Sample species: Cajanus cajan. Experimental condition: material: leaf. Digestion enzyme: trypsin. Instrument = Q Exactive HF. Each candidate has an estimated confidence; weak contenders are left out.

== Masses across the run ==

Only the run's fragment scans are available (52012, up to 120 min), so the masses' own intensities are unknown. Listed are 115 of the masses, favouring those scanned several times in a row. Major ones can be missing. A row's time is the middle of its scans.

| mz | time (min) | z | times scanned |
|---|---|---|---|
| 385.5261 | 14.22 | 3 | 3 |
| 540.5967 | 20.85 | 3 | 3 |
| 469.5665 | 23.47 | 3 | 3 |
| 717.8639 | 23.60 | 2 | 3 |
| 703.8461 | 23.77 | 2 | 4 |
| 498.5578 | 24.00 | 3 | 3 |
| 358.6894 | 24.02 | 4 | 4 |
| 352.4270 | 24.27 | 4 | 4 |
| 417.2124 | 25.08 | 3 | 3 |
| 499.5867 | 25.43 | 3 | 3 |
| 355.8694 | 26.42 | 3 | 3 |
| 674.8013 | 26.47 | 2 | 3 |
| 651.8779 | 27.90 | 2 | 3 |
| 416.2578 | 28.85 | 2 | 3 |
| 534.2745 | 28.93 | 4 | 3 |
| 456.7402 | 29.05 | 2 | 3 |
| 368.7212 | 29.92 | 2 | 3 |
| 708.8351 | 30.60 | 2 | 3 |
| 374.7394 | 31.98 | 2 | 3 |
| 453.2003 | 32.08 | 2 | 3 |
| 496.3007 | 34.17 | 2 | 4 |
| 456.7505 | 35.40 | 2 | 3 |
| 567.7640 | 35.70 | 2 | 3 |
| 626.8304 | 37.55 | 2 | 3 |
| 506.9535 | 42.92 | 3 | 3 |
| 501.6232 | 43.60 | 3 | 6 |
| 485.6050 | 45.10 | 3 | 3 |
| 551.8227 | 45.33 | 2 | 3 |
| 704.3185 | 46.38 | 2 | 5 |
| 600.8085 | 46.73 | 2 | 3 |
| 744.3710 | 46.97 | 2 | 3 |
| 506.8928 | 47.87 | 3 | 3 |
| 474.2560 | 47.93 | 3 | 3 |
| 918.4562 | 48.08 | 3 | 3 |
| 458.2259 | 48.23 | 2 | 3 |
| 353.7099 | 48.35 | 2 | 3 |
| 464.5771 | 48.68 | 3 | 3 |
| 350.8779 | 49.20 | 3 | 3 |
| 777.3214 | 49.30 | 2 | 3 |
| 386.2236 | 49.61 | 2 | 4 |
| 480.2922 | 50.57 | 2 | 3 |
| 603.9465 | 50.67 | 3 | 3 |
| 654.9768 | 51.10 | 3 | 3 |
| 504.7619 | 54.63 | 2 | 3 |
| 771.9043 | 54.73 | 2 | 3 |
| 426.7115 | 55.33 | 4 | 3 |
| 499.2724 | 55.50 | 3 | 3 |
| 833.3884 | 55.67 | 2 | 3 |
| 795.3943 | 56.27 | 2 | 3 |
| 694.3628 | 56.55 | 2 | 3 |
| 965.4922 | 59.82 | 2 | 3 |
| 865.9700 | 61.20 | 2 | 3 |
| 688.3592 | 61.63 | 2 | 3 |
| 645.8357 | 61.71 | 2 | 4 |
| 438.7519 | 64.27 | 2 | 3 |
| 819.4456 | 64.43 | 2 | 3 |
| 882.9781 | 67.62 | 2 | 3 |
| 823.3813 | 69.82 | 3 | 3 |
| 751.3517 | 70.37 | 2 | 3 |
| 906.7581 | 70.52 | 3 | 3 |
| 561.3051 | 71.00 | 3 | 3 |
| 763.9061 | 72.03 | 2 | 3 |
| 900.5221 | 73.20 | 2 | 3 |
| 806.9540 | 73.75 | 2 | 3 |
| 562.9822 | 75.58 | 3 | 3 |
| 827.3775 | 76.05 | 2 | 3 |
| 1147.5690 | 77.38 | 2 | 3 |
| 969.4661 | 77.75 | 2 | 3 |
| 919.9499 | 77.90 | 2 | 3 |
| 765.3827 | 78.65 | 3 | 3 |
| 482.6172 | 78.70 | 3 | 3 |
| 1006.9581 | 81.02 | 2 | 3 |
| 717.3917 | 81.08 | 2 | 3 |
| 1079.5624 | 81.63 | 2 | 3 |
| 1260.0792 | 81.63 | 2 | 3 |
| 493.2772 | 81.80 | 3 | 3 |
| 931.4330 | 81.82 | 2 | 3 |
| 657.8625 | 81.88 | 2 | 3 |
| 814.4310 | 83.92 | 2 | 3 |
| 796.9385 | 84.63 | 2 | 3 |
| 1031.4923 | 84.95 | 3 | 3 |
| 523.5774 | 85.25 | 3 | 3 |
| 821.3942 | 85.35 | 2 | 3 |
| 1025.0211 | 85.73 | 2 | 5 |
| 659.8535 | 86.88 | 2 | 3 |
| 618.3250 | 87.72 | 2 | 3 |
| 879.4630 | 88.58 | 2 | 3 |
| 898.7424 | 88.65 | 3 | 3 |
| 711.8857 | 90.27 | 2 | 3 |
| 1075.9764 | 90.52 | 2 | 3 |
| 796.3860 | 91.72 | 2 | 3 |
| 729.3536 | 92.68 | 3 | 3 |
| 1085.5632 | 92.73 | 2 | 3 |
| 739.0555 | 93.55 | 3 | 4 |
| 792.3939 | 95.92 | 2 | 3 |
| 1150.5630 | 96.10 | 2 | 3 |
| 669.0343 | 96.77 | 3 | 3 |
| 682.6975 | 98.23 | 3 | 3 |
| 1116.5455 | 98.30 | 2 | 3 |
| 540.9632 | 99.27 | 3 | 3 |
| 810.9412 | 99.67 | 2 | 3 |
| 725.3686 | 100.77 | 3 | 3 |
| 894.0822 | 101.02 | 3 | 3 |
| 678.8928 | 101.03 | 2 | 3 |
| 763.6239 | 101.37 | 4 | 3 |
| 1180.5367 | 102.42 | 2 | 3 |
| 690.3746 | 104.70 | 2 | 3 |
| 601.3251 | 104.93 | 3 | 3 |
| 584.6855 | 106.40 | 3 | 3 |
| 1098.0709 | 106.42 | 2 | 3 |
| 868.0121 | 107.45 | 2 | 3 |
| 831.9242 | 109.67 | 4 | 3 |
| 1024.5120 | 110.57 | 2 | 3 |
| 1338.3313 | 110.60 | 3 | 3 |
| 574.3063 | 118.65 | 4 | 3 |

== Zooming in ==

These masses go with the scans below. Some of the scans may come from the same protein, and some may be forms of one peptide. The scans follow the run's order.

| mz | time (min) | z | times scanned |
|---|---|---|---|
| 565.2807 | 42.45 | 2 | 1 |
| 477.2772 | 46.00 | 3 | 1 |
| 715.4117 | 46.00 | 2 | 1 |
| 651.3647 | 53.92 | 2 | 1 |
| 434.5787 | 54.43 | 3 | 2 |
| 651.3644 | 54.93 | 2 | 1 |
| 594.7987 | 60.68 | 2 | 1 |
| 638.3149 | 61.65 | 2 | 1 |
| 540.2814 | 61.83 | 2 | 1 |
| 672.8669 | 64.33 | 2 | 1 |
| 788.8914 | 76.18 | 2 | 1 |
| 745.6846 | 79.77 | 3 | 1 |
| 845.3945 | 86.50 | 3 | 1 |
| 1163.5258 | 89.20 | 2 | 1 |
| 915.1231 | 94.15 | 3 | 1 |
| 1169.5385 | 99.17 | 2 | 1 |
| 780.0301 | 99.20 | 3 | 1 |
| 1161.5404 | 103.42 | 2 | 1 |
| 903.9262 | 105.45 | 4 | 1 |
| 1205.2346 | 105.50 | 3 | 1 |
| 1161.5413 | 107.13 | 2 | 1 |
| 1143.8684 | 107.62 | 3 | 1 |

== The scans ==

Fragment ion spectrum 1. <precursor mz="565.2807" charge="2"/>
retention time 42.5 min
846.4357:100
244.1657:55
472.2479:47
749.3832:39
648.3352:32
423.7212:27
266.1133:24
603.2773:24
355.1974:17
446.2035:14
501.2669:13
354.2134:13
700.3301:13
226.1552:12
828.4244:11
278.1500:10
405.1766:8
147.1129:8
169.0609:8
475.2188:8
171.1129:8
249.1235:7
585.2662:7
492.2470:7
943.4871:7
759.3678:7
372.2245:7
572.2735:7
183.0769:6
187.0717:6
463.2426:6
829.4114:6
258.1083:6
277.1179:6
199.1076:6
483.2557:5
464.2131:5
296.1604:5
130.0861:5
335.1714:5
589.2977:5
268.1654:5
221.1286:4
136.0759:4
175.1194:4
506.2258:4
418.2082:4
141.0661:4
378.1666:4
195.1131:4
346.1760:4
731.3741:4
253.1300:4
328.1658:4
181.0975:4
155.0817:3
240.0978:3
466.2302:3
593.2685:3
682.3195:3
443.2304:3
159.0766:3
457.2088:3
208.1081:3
Assignments: y1-NH3 130.09, y1 147.11, GP internal 155.08, a2 159.08, b2-H2O 169.06, PT-CO internal 171.11, PT-H2O internal 181.10, b2 187.07, PP internal 195.11, PT internal 199.11, TF-CO internal 221.13, y2-H2O 226.16, EQ-H2O internal 240.10, y2 244.17, TF internal 249.12, EQ internal 258.11, b3-H2O 266.11, FE internal 277.12, PPT-H2O internal 278.15, PPT internal 296.16, PTF-H2O internal 328.17, PTF internal 346.18, y3-H2O 354.21, y3-NH3 355.20, y3 372.22, TFE internal 378.17, FEQ internal 405.18, y7++ 423.72, PPTF internal 443.23, y8-H2O++ 463.24, b5-H2O 464.21, y8++ 472.25, PTFE internal 475.22, y4-H2O 483.26, y9-NH3++ 492.25, y4 501.27, TFEQ internal 506.23, PPTFE internal 572.27, PTFEQ internal 603.28, y5 648.34, PPTFEQ internal 700.33, y6-H2O 731.37, y6 749.38, y7-H2O 828.42, y7-NH3 829.41, y7 846.44, y8 943.49
Call: EGPPTFEQPK [0.99]

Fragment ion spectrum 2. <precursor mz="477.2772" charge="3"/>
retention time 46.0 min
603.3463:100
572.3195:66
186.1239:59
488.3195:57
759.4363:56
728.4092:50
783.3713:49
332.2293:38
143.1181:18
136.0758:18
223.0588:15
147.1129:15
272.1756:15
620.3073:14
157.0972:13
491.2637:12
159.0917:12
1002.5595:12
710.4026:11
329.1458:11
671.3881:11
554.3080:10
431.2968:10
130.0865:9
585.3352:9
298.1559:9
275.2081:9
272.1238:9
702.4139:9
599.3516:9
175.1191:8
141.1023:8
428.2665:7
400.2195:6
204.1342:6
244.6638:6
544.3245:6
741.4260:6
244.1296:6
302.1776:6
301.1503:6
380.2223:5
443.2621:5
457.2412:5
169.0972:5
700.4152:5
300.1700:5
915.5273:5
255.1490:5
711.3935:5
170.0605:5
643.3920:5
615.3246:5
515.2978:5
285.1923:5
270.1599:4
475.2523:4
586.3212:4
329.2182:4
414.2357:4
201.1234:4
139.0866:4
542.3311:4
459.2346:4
Assignments: y1-NH3 130.09, y1 147.11, GV internal 157.10, immonium W 159.09, GK internal 186.12, IS internal 201.12, SGV internal 244.13, y5++ 244.66, GVD internal 272.12, WI-CO internal 272.18, y2 275.21, VGK internal 285.19, b2-NH3 298.16, WI internal 300.17, SGVG internal 301.15, y6++ 302.18, GVDG internal 329.15, y3 332.23, y8++ 380.22, b3 428.27, y4 431.30, y5 488.32, b10-H2O++ 491.26, b4 515.30, a5 544.32, b5-H2O 554.31, b5 572.32, y6-H2O 585.34, y6-NH3 586.32, y6 603.35, a6 643.39, b6 671.39, a7 700.42, y7 702.41, b7-H2O 710.40, b7 728.41, y8-H2O 741.43, y8 759.44, y10 915.53, y11 1002.56
Call: KWISGVGVDGVGKK [0.99]

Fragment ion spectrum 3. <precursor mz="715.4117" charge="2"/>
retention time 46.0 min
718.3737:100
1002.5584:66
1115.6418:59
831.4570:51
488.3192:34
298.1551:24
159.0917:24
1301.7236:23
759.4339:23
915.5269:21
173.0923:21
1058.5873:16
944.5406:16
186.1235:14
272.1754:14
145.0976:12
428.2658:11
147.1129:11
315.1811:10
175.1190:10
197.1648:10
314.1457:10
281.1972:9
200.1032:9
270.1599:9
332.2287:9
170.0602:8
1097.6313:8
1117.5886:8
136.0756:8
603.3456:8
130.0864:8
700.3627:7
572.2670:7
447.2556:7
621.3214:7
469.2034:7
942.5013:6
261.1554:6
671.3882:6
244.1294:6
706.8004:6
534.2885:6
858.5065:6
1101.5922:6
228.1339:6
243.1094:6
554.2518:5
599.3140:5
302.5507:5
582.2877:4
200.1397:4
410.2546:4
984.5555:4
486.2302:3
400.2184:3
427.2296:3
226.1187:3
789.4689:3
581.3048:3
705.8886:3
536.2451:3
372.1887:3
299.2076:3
The same neutral mass as scan 2, at another charge and at about the same time. Shared peaks include that scan's b6, y1, y3, y5, y6, y8, y10 and y11.
Assignments: y1-NH3 130.09, y1 147.11, immonium W 159.09, GK internal 186.12, SGV-H2O internal 226.12, SGV internal 244.13, b2-NH3 298.16, b2 315.18, y3 332.23, b3-H2O 410.25, b3 428.27, y5 488.32, y6 603.35, b6 671.39, y8 759.43, y9 858.51, y10 915.53, b9 942.50, y11-H2O 984.56, y11 1002.56, y12-H2O 1097.63, y12 1115.64, y13 1301.72
Call: KWISGVGVDGVGKK [0.99]

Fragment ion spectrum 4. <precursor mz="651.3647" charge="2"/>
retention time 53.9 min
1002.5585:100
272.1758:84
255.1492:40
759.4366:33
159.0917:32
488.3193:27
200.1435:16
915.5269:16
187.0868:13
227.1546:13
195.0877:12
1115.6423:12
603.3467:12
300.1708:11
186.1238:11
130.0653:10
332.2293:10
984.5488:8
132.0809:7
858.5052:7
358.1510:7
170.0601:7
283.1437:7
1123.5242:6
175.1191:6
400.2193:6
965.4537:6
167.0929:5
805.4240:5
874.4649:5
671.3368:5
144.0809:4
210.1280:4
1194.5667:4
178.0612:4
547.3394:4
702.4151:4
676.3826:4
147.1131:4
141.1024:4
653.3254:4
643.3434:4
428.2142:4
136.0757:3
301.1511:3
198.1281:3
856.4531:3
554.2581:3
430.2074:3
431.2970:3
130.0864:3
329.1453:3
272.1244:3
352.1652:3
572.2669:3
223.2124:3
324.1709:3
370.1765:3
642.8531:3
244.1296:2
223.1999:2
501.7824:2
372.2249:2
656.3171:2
Compared with scan 3, this peptide measures about 128.09 Da lighter. Shared peaks include that scan's y3, y5, y6, y8, y9, y10, y11 and y12. Moved by the same mass: that scan's b3 to 300.17 (b2 here).
Assignments: y1-NH3 130.09, y1 147.11, immonium W 159.09, GK internal 186.12, SGV internal 244.13, GVD internal 272.12, a2 272.18, b2 300.17, SGVG internal 301.15, GVDG internal 329.15, y3 332.23, y4 431.30, y5 488.32, y11++ 501.78, y6 603.35, prec-NH3++ 642.85, y7 702.42, y8 759.44, y9 858.51, y10 915.53, y11-H2O 984.55, y11 1002.56, y12 1115.64
Call: WISGVGVDGVGKK [0.99]
Looks chimeric with: GHYLNATAGTC(cam)EEMIKR (3+), giving y1 175.12, b2 195.09, b3 358.15, y4 547.34, b6 656.32, y5 676.38, y6 805.42, y7 965.45, y9 1123.52, y10 1194.57

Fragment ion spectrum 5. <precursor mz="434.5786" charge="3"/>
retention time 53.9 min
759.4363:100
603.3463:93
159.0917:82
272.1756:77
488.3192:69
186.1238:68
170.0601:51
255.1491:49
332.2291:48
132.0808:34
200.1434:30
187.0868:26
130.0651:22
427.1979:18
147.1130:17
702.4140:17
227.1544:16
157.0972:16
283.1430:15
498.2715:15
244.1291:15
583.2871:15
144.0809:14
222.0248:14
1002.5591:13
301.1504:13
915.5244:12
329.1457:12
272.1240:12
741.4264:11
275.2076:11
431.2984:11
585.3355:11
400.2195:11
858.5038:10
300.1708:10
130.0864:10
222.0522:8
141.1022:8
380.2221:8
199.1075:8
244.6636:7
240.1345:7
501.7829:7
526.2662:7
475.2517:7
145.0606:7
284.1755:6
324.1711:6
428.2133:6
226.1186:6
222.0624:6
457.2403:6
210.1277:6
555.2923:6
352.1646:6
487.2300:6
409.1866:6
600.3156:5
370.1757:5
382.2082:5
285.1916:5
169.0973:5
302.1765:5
The same neutral mass as scan 4, at another charge and at about the same time. Shared peaks include scan 4's y5, y6, y7, y8, y9, y10, y11 and y11++.
Assignments: y1-NH3 130.09, SG internal 145.06, y1 147.11, GV internal 157.10, immonium W 159.09, GK internal 186.12, SGV-H2O internal 226.12, SGV internal 244.13, y5++ 244.66, GVD internal 272.12, a2 272.18, y2 275.21, VGK internal 285.19, b2 300.17, SGVG internal 301.15, y6++ 302.18, GVDG internal 329.15, y3 332.23, y8++ 380.22, y4 431.30, y5 488.32, y11++ 501.78, y6-H2O 585.34, b6 600.32, y6 603.35, y7 702.41, y8-H2O 741.43, y8 759.44, y9 858.50, y10 915.52, y11 1002.56
Call: WISGVGVDGVGKK [0.99]

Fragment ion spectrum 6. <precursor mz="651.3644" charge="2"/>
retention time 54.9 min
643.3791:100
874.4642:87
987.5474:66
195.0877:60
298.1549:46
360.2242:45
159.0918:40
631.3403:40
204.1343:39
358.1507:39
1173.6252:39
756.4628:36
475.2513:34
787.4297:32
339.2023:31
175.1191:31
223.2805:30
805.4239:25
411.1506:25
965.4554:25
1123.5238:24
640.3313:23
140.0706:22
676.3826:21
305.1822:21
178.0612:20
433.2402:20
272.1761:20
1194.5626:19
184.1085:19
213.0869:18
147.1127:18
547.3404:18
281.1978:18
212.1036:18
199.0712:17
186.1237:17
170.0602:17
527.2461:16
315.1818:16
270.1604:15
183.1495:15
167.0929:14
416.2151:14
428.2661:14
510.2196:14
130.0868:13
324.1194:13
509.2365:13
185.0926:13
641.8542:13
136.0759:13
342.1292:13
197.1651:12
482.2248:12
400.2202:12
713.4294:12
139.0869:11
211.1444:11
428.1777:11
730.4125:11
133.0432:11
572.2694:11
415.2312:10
Against scan 3, this peptide measures about 128.09 Da lighter. The peaks in common include that scan's b2, b3 and y1. Shifted by that mass: that scan's y3 to 204.13 (y2 here), y5 to 360.22 (y4 here), y6 to 475.25 (y5 here), y8 to 631.34 (y7 here), y9 to 730.41 (y8 here).
Assignments: y1-NH3 130.09, y1 147.11, immonium W 159.09, y2-H2O 186.12, y2 204.13, b2-NH3 298.15, b2 315.18, y4 360.22, b3 428.27, y5 475.25, y7 631.34, y8 730.41, y9 787.43, y10 874.46, y11 987.55, y12 1173.63
Call: KWISGVGVDGVGK [0.99]
Looks chimeric with: GHYLNATAGTC(cam)EEMIKR (3+), giving y1 175.12, b2 195.09, b3 358.15, y4 547.34, y5 676.38, y6 805.42, y7 965.46, y9 1123.52, y10 1194.56

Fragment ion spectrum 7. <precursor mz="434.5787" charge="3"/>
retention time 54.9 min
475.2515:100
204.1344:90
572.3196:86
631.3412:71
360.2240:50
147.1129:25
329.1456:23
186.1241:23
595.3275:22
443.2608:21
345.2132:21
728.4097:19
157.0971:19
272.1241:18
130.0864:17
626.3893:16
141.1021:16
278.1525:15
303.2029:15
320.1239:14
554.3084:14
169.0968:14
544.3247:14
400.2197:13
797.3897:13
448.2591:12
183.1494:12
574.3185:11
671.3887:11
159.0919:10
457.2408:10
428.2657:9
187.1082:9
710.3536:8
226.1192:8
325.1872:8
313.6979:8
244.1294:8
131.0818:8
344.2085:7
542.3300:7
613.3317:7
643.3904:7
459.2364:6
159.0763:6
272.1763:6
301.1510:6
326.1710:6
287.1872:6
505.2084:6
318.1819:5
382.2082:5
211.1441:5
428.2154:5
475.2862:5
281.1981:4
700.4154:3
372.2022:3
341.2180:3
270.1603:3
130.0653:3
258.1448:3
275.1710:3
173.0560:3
The same neutral mass as scan 6, at another charge and at about the same time. Shared peaks include that scan's b3, y1, y2, y4, y5 and y7.
Assignments: y1-NH3 130.09, y1 147.11, GV internal 157.10, immonium W 159.09, DG internal 173.06, y2-H2O 186.12, y2-NH3 187.11, y2 204.13, SGV-H2O internal 226.12, SGV internal 244.13, ISG internal 258.14, GVD internal 272.12, b5-NH3++ 278.15, a2 287.19, SGVG internal 301.15, y3 303.20, GVDG internal 329.15, y4 360.22, b3 428.27, y5-H2O 457.24, y5 475.25, a5 544.32, b5-H2O 554.31, b5 572.32, y6 574.32, y7-H2O 613.33, y7 631.34, a6 643.39, b6 671.39, a7 700.42, b7 728.41
Call: KWISGVGVDGVGK [0.99]

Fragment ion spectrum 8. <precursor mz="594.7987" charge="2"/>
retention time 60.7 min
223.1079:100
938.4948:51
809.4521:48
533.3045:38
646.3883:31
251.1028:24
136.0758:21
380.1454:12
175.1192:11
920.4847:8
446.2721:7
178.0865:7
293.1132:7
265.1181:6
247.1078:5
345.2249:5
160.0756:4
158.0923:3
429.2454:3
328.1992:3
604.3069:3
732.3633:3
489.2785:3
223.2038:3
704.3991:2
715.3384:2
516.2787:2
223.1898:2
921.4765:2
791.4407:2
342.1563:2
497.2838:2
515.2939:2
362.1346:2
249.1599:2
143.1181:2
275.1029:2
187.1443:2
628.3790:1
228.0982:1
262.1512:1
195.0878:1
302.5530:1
Assignments: immonium Y 136.08, y1-NH3 158.09, y1 175.12, a2 223.11, b2 251.10, YE-CO internal 265.12, YE-H2O internal 275.10, YE internal 293.11, y3-NH3 328.20, y3 345.22, b3-H2O 362.13, b3 380.15, y4-NH3 429.25, y4 446.27, y5-H2O 515.29, y5-NH3 516.28, y5 533.30, y6-H2O 628.38, y6 646.39, y7-H2O 791.44, y7 809.45, y8-H2O 920.48, y8-NH3 921.48, y8 938.49
Call: SYEYLSTGLR [0.99]

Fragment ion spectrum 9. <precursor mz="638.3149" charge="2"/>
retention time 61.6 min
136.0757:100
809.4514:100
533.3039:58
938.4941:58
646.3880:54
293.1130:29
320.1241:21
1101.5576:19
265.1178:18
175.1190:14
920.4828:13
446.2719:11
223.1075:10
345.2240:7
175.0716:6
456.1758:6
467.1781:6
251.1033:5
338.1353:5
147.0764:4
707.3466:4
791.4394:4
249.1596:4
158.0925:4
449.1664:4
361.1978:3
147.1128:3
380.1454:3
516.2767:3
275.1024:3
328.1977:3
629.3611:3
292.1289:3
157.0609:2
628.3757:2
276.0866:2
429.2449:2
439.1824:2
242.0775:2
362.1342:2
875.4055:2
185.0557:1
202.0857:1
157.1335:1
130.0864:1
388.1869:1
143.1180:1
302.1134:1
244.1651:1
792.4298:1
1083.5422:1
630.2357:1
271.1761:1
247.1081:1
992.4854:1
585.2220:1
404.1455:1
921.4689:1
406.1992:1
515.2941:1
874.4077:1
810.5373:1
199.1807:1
Against scan 8, the neutral mass is about 87.03 Da heavier. Shared peaks include that scan's y1, y3, y4, y5, y6, y7 and y8. Shifted by that mass: scan 8's b2 to 338.14 (b3 here), b3 to 467.18 (b4 here).
Assignments: immonium Y 136.08, a2 147.08, b2-H2O 157.06, y1-NH3 158.09, b2 175.07, y1 175.12, SY-CO internal 223.11, SY internal 251.10, YE-CO internal 265.12, y2-NH3 271.18, YE-H2O internal 275.10, YE internal 293.11, b3-H2O 320.12, y3-NH3 328.20, b3 338.14, y3 345.22, SYE-H2O internal 362.13, SYE internal 380.15, EYL-H2O internal 388.19, EYL internal 406.20, y4-NH3 429.24, a4 439.18, y4 446.27, b4-H2O 449.17, YEY internal 456.18, b4 467.18, y5-H2O 515.29, y5-NH3 516.28, y5 533.30, y6-H2O 628.38, y6-NH3 629.36, b5 630.24, y6 646.39, y7-H2O 791.44, y7-NH3 792.43, y7 809.45, y8-H2O 920.48, y8-NH3 921.47, y8 938.49, y9-H2O 1083.54, y9 1101.56
Call: SSYEYLSTGLR [0.99]

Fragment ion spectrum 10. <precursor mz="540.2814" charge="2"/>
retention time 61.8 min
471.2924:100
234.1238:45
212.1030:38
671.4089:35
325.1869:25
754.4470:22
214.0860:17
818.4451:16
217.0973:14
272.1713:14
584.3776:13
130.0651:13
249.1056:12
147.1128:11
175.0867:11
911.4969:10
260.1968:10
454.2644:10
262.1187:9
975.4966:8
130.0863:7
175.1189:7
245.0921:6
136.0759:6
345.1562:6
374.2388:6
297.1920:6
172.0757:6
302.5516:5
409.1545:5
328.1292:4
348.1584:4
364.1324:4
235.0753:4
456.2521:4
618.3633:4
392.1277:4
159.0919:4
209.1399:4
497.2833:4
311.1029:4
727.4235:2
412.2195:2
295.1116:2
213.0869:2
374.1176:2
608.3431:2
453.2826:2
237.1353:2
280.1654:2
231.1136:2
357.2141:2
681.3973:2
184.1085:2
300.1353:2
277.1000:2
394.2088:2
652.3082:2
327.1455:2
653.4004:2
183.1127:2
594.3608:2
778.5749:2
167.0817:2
Assignments: y1-NH3 130.09, y1 147.11, PN-CO internal 184.11, PN internal 212.10, a2 234.12, M(ox)S internal 235.08, b2-NH3 245.09, y2 260.20, b2 262.12, FM(ox) internal 295.11, LPN internal 325.19, b3-CH4SO 345.16, M(ox)SL internal 348.16, y3-NH3 357.21, y3 374.24, b3-NH3 392.13, b3 409.15, SLPN internal 412.22, y4-H2O 453.28, y4-NH3 454.26, y4 471.29, y5 584.38, y6-H2O 653.40, y6 671.41, y7-CH4SO 754.45, y7 818.45
Call: NFM(ox)SLPNIK [0.99]

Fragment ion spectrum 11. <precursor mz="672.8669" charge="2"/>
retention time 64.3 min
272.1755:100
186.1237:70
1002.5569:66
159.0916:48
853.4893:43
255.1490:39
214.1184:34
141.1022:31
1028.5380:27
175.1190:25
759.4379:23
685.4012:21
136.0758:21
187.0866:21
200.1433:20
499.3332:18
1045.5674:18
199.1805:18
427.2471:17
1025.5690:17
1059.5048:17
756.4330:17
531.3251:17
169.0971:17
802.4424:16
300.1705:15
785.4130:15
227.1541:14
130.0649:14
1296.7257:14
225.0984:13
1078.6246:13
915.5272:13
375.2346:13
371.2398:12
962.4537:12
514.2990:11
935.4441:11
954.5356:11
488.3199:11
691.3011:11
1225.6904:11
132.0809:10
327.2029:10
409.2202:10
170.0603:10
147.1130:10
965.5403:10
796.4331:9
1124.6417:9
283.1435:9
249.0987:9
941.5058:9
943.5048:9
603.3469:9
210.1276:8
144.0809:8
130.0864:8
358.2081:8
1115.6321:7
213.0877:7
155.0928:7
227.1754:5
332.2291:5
Assignments: no ion series assigned
Call: no confident match

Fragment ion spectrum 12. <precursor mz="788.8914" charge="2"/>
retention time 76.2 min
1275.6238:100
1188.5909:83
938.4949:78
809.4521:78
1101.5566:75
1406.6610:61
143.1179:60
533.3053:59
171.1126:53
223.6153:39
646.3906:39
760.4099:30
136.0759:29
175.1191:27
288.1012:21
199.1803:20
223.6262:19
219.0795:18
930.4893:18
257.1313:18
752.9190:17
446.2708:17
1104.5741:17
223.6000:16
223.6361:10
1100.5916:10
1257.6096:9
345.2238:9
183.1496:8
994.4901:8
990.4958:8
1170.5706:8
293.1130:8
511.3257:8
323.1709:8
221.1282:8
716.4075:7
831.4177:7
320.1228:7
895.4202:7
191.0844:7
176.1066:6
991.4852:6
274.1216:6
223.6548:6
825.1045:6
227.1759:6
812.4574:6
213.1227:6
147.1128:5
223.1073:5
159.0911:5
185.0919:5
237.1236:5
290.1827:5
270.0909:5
Relative to scan 9, this peptide measures about 301.15 Da heavier. The peaks in common include scan 9's y1, y3, y4, y5, y6, y7, y8 and y9.
Assignments: immonium Y 136.08, a2 143.12, b2 171.11, y1 175.12, MS-CO internal 191.08, MS internal 219.08, YE internal 293.11, y3 345.22, y4 446.27, y5 533.31, y6 646.39, y7 809.45, y8 938.49, y9 1101.56, y10-H2O 1170.57, y10 1188.59, y11-H2O 1257.61, y11 1275.62, y12 1406.66
Call: AVMSSYEYLSTGLR [0.99]

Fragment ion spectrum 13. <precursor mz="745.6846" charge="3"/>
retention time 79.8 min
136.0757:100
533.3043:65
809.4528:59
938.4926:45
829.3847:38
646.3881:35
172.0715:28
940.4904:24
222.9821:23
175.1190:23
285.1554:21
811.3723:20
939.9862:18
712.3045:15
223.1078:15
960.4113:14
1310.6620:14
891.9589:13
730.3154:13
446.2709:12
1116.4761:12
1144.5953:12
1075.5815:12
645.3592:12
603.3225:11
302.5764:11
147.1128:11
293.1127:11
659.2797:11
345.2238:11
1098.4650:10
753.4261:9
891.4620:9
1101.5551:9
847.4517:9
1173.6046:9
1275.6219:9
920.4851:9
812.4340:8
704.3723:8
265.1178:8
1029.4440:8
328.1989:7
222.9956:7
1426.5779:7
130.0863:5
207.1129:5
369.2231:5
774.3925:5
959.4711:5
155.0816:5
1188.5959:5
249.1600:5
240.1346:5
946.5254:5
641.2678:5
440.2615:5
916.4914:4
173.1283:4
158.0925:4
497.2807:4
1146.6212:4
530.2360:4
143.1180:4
Relative to scan 12, the neutral mass is about 658.26 Da heavier. Shared peaks include that scan's y4, y5, y6, y7, y8, y9, y10 and y11. Moved by the same mass: that scan's b2 to 829.38 (b8 here).
Assignments: immonium Y 136.08, y1-NH3 158.09, y1 175.12, YE-CO internal 265.12, YE internal 293.11, y3-NH3 328.20, y3 345.22, y4 446.27, y5 533.30, b6-H2O 641.27, y6 646.39, b6 659.28, b7-H2O 712.30, b7 730.32, y7 809.45, b8-H2O 811.37, b8 829.38, y8-H2O 920.49, y8 938.49, b10-H2O 1029.44, y9 1101.56, b11-H2O 1116.48, y10 1188.60, y11 1275.62
Call: EAGTHYAVMSSYEYLSTGLR [0.99]

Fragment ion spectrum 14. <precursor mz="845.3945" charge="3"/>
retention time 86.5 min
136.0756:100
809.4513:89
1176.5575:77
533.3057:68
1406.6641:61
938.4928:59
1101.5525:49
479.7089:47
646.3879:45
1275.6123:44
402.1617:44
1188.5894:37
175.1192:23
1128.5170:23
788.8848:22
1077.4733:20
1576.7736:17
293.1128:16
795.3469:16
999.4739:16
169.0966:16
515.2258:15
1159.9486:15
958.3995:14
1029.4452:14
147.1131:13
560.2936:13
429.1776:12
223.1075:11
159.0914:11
Against scan 13, this peptide measures about 299.13 Da heavier. Shared peaks include that scan's y1, y5, y6, y7, y8, y9, y10 and y11. Shifted by that mass: that scan's b6 to 958.40 (b9 here), b7 to 1029.45 (b10 here), b8 to 1128.52 (b11 here).
Assignments: immonium Y 136.08, b2 169.10, y1 175.12, YE internal 293.11, b4 429.18, b9++ 479.71, b10++ 515.23, y5 533.31, y6 646.39, y14++ 788.88, b8 795.35, y7 809.45, y8 938.49, b9 958.40, b10 1029.45, y9 1101.55, b11 1128.52, y10 1188.59, y11 1275.61, y12 1406.66, y14 1576.77
Call: APMEAGTHYAVMSSYEYLSTGLR [0.99]

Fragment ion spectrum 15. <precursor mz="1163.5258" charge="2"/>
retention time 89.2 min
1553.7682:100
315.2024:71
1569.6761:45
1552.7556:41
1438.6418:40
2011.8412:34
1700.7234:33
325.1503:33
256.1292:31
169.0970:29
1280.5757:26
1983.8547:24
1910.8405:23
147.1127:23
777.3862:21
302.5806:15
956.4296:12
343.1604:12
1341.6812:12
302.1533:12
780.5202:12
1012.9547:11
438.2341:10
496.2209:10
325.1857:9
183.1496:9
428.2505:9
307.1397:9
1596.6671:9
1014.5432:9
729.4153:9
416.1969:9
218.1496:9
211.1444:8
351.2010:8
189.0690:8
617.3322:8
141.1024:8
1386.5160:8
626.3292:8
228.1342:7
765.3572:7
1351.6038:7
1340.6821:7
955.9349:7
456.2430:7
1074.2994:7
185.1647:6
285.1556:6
Assignments: PA-CO internal 141.10, y1 147.11, PA internal 169.10, PI-CO internal 183.15, b2 189.07, PI internal 211.14, y2 218.15, IN internal 228.13, GIN internal 285.16, b3 302.15, y3 315.20, INP internal 325.19, b4 416.20, b5-NH3 496.22, b6 626.33, y8 765.36, y19++ 955.93, y19++ isotope 956.43, y20++ 1012.95, y13 1280.58, y14 1351.60, y15 1438.64, y16 1569.68, y17 1700.72, y19 1910.84, a20 1983.85, b20 2011.84
Call: MGINPIMMSAGELESGNAGEPAK + a sodium ion in place of a proton (+21.982 Da) (site open) [0.90]

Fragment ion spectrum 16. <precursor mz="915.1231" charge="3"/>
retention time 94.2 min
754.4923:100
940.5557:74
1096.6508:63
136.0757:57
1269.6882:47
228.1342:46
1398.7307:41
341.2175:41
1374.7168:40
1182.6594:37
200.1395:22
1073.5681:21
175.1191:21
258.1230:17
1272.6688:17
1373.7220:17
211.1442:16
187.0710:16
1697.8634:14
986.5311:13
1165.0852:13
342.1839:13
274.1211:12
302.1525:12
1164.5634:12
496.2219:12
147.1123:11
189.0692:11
Assignments: y1 175.12, GE internal 187.07, b2 189.07, IN-CO internal 200.14, PI internal 211.14, IN internal 228.13, b3 302.15, PIM internal 342.18, b5-NH3 496.22, y6 754.49, y8 940.56, y11 1182.66, y12 1269.69, y13 1398.73, y16 1697.86
Call: MGINPIMMSAGELESGNAGEPAK(cam)LIR [0.35] or something else [0.65]

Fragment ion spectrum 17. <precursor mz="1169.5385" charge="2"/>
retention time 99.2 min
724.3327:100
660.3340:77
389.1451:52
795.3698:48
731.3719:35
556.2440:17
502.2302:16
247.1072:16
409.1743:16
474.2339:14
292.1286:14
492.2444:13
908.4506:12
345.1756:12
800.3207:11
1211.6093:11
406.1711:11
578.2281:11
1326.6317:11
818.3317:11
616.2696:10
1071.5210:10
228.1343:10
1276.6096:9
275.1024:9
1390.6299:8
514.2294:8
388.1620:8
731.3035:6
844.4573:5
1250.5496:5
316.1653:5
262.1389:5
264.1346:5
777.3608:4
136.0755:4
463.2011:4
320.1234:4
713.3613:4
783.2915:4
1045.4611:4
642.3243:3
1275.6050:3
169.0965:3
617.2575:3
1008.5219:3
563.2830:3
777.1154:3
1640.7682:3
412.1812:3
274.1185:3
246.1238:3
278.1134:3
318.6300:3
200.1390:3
Assignments: immonium Y 136.08, AP internal 169.10, NL-CO internal 200.14, NL internal 228.13, y2 262.14, a2 264.13, b2-H2O 274.12, b2-NH3 275.10, YN internal 278.11, b2 292.13, PAF internal 316.17, DGF internal 320.12, y3-CH4SO 345.18, b3-H2O 388.16, b3-NH3 389.15, b3 406.17, y3 409.17, PAFM(ox) internal 463.20, y4-CH4SO 492.24, b4-NH3 502.23, y4 556.24, y5-CH4SO 563.28, PAFM(ox)D internal 578.23, b5-H2O 616.27, b5-NH3 617.26, y6-CH4SO 660.33, y6 724.33, b6-NH3 731.30, y7-CH4SO 731.37, y7-H2O 777.36, y7 795.37, b7-NH3 818.33, y8-CH4SO 844.46, y8 908.45, b9-H2O 1045.46, y9 1071.52, y11-CH4SO 1211.61, y11 1275.61, y12-CH4SO 1326.63, y12 1390.63
Call: QYNLDNSIDGFYIAPAFM(ox)DK [0.99]

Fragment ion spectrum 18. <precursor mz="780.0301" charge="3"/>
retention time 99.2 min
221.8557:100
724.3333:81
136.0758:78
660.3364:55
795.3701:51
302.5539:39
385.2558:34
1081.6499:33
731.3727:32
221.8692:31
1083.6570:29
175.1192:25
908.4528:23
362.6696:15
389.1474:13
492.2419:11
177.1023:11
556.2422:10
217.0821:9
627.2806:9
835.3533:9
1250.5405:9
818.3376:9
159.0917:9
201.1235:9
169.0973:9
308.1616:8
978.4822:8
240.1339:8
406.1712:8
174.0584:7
The same neutral mass as scan 17, at another charge and at about the same time. Shared peaks include scan 17's b3, y4, y6, y7 and y8.
Assignments: immonium Y 136.08, AP internal 169.10, SI internal 201.12, APA internal 240.13, y6++ 362.67, b3-NH3 389.15, b3 406.17, y4-CH4SO 492.24, y4 556.24, y5 627.28, y6-CH4SO 660.34, y6 724.33, y7-CH4SO 731.37, y7 795.37, b7-NH3 818.34, b7 835.35, y8 908.45, b11-NH3 1250.54
Call: QYNLDNSIDGFYIAPAFM(ox)DK [0.90]

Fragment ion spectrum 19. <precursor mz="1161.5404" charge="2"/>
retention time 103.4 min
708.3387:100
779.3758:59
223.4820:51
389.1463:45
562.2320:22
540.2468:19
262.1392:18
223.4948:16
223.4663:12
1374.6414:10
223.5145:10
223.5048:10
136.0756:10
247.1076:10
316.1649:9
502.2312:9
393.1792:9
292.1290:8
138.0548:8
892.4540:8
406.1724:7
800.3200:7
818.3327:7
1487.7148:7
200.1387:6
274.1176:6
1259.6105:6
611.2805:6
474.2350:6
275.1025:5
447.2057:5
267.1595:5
Compared with scan 17, this peptide measures about 16.00 Da lighter. Shared peaks include scan 17's b2, b3 and y2. Shifted by that mass: that scan's y3 to 393.18, y4 to 540.25, y6 to 708.34, y7 to 779.38, y8 to 892.45.
Assignments: immonium Y 136.08, y2 262.14, b2-H2O 274.12, b2-NH3 275.10, b2 292.13, PAF internal 316.16, b3-NH3 389.15, y3 393.18, b3 406.17, PAFM internal 447.21, b4-NH3 502.23, y4 540.25, PAFMD internal 562.23, y5 611.28, y6 708.34, y7 779.38, b7-NH3 818.33, y8 892.45, y11 1259.61, y12 1374.64, y13 1487.71
Call: QYNLDNSIDGFYIAPAFMDK [0.99]

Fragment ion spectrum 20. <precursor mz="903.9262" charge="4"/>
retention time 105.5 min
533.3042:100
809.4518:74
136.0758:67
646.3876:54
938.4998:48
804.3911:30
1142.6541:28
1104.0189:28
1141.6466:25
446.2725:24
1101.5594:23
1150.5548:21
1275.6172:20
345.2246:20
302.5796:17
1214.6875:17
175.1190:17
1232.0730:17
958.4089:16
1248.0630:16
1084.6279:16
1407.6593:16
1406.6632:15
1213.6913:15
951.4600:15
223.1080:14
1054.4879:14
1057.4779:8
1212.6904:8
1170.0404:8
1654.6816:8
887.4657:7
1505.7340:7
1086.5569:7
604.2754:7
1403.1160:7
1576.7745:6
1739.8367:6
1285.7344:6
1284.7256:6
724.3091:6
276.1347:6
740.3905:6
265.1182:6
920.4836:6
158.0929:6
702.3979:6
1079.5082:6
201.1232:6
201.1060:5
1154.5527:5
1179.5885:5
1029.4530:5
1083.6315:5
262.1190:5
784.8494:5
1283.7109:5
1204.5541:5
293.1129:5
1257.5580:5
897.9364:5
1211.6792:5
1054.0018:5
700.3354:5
Compared with scan 14, this peptide measures about 1078.51 Da heavier. The peaks in common include scan 14's y5, y6, y7, y8, y9, y11, y12 and y14. Shifted by that mass, divided by the ion's charge: scan 14's b10++ to 1054.49 (b20++ here).
Assignments: immonium Y 136.08, y1-NH3 158.09, y1 175.12, SL internal 201.12, YE-CO internal 265.12, FQ internal 276.13, YE internal 293.11, y3 345.22, y4 446.27, y5 533.30, b6 604.28, y6 646.39, b8-CH4SO 740.39, b8 804.39, y7 809.45, b9-CH4SO 887.47, y8-H2O 920.48, y8 938.50, b9 951.46, b20++ 1054.49, b10 1079.51, b11-CH4SO 1086.56, y9 1101.56, b21++ 1104.02, b11 1150.55, y22++ 1232.07, b24-NH3++ 1248.06, y11 1275.62, y12 1406.66, y12 isotope 1407.66, y13 1505.73, y14 1576.77, y15 1739.84
Call: GKGM(ox)VDSLFQAPMEAGTHYAVMSSYEYLSTGLR [0.99]

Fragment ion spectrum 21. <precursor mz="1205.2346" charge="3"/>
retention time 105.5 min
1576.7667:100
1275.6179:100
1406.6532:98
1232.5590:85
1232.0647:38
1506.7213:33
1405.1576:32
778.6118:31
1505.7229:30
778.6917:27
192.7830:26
Assignments: y22++ 1232.06, y22++ isotope 1232.56, y11 1275.62, y25++ 1405.16, y12 1406.65, y13 1505.72, y13 isotope 1506.72, y14 1576.77
Call: GKGM(ox)VDSLFQAPMEAGTHYAVMSSYEYLSTGLR at M+1 [0.60] or something else [0.40]

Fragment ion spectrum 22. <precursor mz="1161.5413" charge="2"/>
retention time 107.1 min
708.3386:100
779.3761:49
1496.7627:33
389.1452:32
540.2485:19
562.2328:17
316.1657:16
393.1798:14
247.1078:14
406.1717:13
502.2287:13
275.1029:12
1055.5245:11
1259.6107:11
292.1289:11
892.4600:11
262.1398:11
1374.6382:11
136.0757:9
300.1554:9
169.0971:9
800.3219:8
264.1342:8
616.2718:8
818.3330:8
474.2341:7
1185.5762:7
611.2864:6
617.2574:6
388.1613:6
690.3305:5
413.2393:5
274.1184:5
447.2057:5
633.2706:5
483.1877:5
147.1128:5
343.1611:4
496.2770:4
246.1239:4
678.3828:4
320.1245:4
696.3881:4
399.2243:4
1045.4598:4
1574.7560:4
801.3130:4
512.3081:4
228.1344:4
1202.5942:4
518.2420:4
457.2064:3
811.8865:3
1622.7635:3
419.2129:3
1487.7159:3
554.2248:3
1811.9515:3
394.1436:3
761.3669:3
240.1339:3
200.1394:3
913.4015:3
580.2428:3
Same precursor as scan 19, but 4 min later. The peaks in common include scan 19's y4, y5, y6, y7, y8, y11, y12 and y13.
Assignments: immonium Y 136.08, y1 147.11, AP internal 169.10, NL-CO internal 200.14, NL internal 228.13, APA internal 240.13, y2 262.14, a2 264.13, b2-H2O 274.12, b2-NH3 275.10, b2 292.13, PAF internal 316.17, DGF internal 320.12, NLD internal 343.16, b3-H2O 388.16, b3-NH3 389.15, y3 393.18, FMD internal 394.14, b3 406.17, PAFM internal 447.21, NLDN internal 457.21, DGFY internal 483.19, b4-NH3 502.23, y4 540.25, PAFMD internal 562.23, y5 611.29, b5-H2O 616.27, b5-NH3 617.26, y6-H2O 690.33, y6 708.34, y7-H2O 761.37, y7 779.38, b7-NH3 818.33, y8 892.46, b9-H2O 1045.46, y9 1055.52, y10 1202.59, y11 1259.61, y12 1374.64, y13 1487.72, y14 1574.76
Call: QYNLDNSIDGFYIAPAFMDK [0.99]
Looks chimeric with: LGEIVTTIPTIGFNVETVEYK (2+), giving b3 300.16, b4 413.24, b5 512.31, y10 1185.58, y13 1496.76, y16 1811.95

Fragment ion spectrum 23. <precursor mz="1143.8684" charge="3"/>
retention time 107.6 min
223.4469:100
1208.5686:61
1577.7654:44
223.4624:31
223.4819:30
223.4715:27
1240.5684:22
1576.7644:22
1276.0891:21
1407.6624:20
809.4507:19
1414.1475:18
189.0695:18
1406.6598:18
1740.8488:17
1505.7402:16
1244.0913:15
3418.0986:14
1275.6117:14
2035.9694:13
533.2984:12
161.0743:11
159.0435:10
Assignments: a2 161.07, b2 189.07, y5 533.30, y7 809.45, y11 1275.61, y12 1406.66, y12 isotope 1407.66, y13 1505.74, y14 1576.76, y14 isotope 1577.77
Call: GMVDSLFQAPM(ox)EAGTHYAVMSSYEYLSTGLR at M+2 [0.55] or something else [0.45]

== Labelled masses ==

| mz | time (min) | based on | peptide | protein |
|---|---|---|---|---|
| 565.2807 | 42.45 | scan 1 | EGPPTFEQPK | a variant or close relative of Ribulose bisphosphate carboxylase/oxygenase activase, chloroplastic (A0A151S137) |
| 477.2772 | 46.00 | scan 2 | KWISGVGVDGVGKK | a variant or close relative of Ribulose bisphosphate carboxylase/oxygenase activase, chloroplastic (A0A151S137) |
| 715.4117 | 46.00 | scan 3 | KWISGVGVDGVGKK | a variant or close relative of Ribulose bisphosphate carboxylase/oxygenase activase, chloroplastic (A0A151S137) |
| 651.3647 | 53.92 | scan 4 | WISGVGVDGVGKK | a variant or close relative of Ribulose bisphosphate carboxylase/oxygenase activase, chloroplastic (A0A151S137) |
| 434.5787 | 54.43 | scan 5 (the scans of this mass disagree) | WISGVGVDGVGKK | a variant or close relative of Ribulose bisphosphate carboxylase/oxygenase activase, chloroplastic (A0A151S137) |
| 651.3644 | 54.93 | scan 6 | KWISGVGVDGVGK | a variant or close relative of Ribulose bisphosphate carboxylase/oxygenase activase, chloroplastic (A0A151S137) |
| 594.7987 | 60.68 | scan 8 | SYEYLSTGLR | a variant or close relative of Ribulose bisphosphate carboxylase/oxygenase activase, chloroplastic (A0A151S137) |
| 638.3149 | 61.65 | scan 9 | SSYEYLSTGLR | a variant or close relative of Ribulose bisphosphate carboxylase/oxygenase activase, chloroplastic (A0A151S137) |
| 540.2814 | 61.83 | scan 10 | NFM(ox)SLPNIK | a variant or close relative of Ribulose bisphosphate carboxylase/oxygenase activase, chloroplastic (A0A151S137) |
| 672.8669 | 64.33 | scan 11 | unlabelled | - |
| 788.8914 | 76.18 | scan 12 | AVMSSYEYLSTGLR | a variant or close relative of Ribulose bisphosphate carboxylase/oxygenase activase, chloroplastic (A0A151S137) |
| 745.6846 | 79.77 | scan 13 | EAGTHYAVMSSYEYLSTGLR | a variant or close relative of Ribulose bisphosphate carboxylase/oxygenase activase, chloroplastic (A0A151S137) |
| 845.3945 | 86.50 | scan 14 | APMEAGTHYAVMSSYEYLSTGLR | a variant or close relative of Ribulose bisphosphate carboxylase/oxygenase activase, chloroplastic (A0A151S137) |
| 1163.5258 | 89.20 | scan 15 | MGINPIMMSAGELESGNAGEPAK plus a sodium ion in place of a proton (+21.982 Da), site not determined | a variant or close relative of Ribulose bisphosphate carboxylase/oxygenase activase, chloroplastic (A0A151S137) |
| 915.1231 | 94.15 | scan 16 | MGINPIMMSAGELESGNAGEPAK(cam)LIR (only a guess) | a variant or close relative of Ribulose bisphosphate carboxylase/oxygenase activase, chloroplastic (A0A151S137), if the peptide is right |
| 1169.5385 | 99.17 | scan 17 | QYNLDNSIDGFYIAPAFM(ox)DK | a variant or close relative of Ribulose bisphosphate carboxylase/oxygenase activase, chloroplastic (A0A151S137) |
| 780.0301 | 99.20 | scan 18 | QYNLDNSIDGFYIAPAFM(ox)DK | a variant or close relative of Ribulose bisphosphate carboxylase/oxygenase activase, chloroplastic (A0A151S137) |
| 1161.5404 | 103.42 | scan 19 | QYNLDNSIDGFYIAPAFMDK | a variant or close relative of Ribulose bisphosphate carboxylase/oxygenase activase, chloroplastic (A0A151S137) |
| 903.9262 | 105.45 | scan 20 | GKGM(ox)VDSLFQAPMEAGTHYAVMSSYEYLSTGLR | a variant or close relative of Ribulose bisphosphate carboxylase/oxygenase activase, chloroplastic (A0A151S137) |
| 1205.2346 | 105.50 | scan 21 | GKGM(ox)VDSLFQAPMEAGTHYAVMSSYEYLSTGLR at M+1 (uncertain) | a variant or close relative of Ribulose bisphosphate carboxylase/oxygenase activase, chloroplastic (A0A151S137), if the peptide is right |
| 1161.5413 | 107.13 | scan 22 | QYNLDNSIDGFYIAPAFMDK | a variant or close relative of Ribulose bisphosphate carboxylase/oxygenase activase, chloroplastic (A0A151S137) |
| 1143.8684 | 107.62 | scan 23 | GMVDSLFQAPM(ox)EAGTHYAVMSSYEYLSTGLR at M+2 (uncertain) | a variant or close relative of Ribulose bisphosphate carboxylase/oxygenase activase, chloroplastic (A0A151S137), if the peptide is right |

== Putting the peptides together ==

- Scans 1, 2, 3, 4, 5, 6, 7, 8, 9, 10, 12, 13, 14, 15, 17, 18, 19, 20 and 22: 13 peptides of Ribulose bisphosphate carboxylase/oxygenase activase, chloroplastic (KK1_029791, A0A151S137) or of its close relatives. Scans 16, 21 and 23 may belong here too.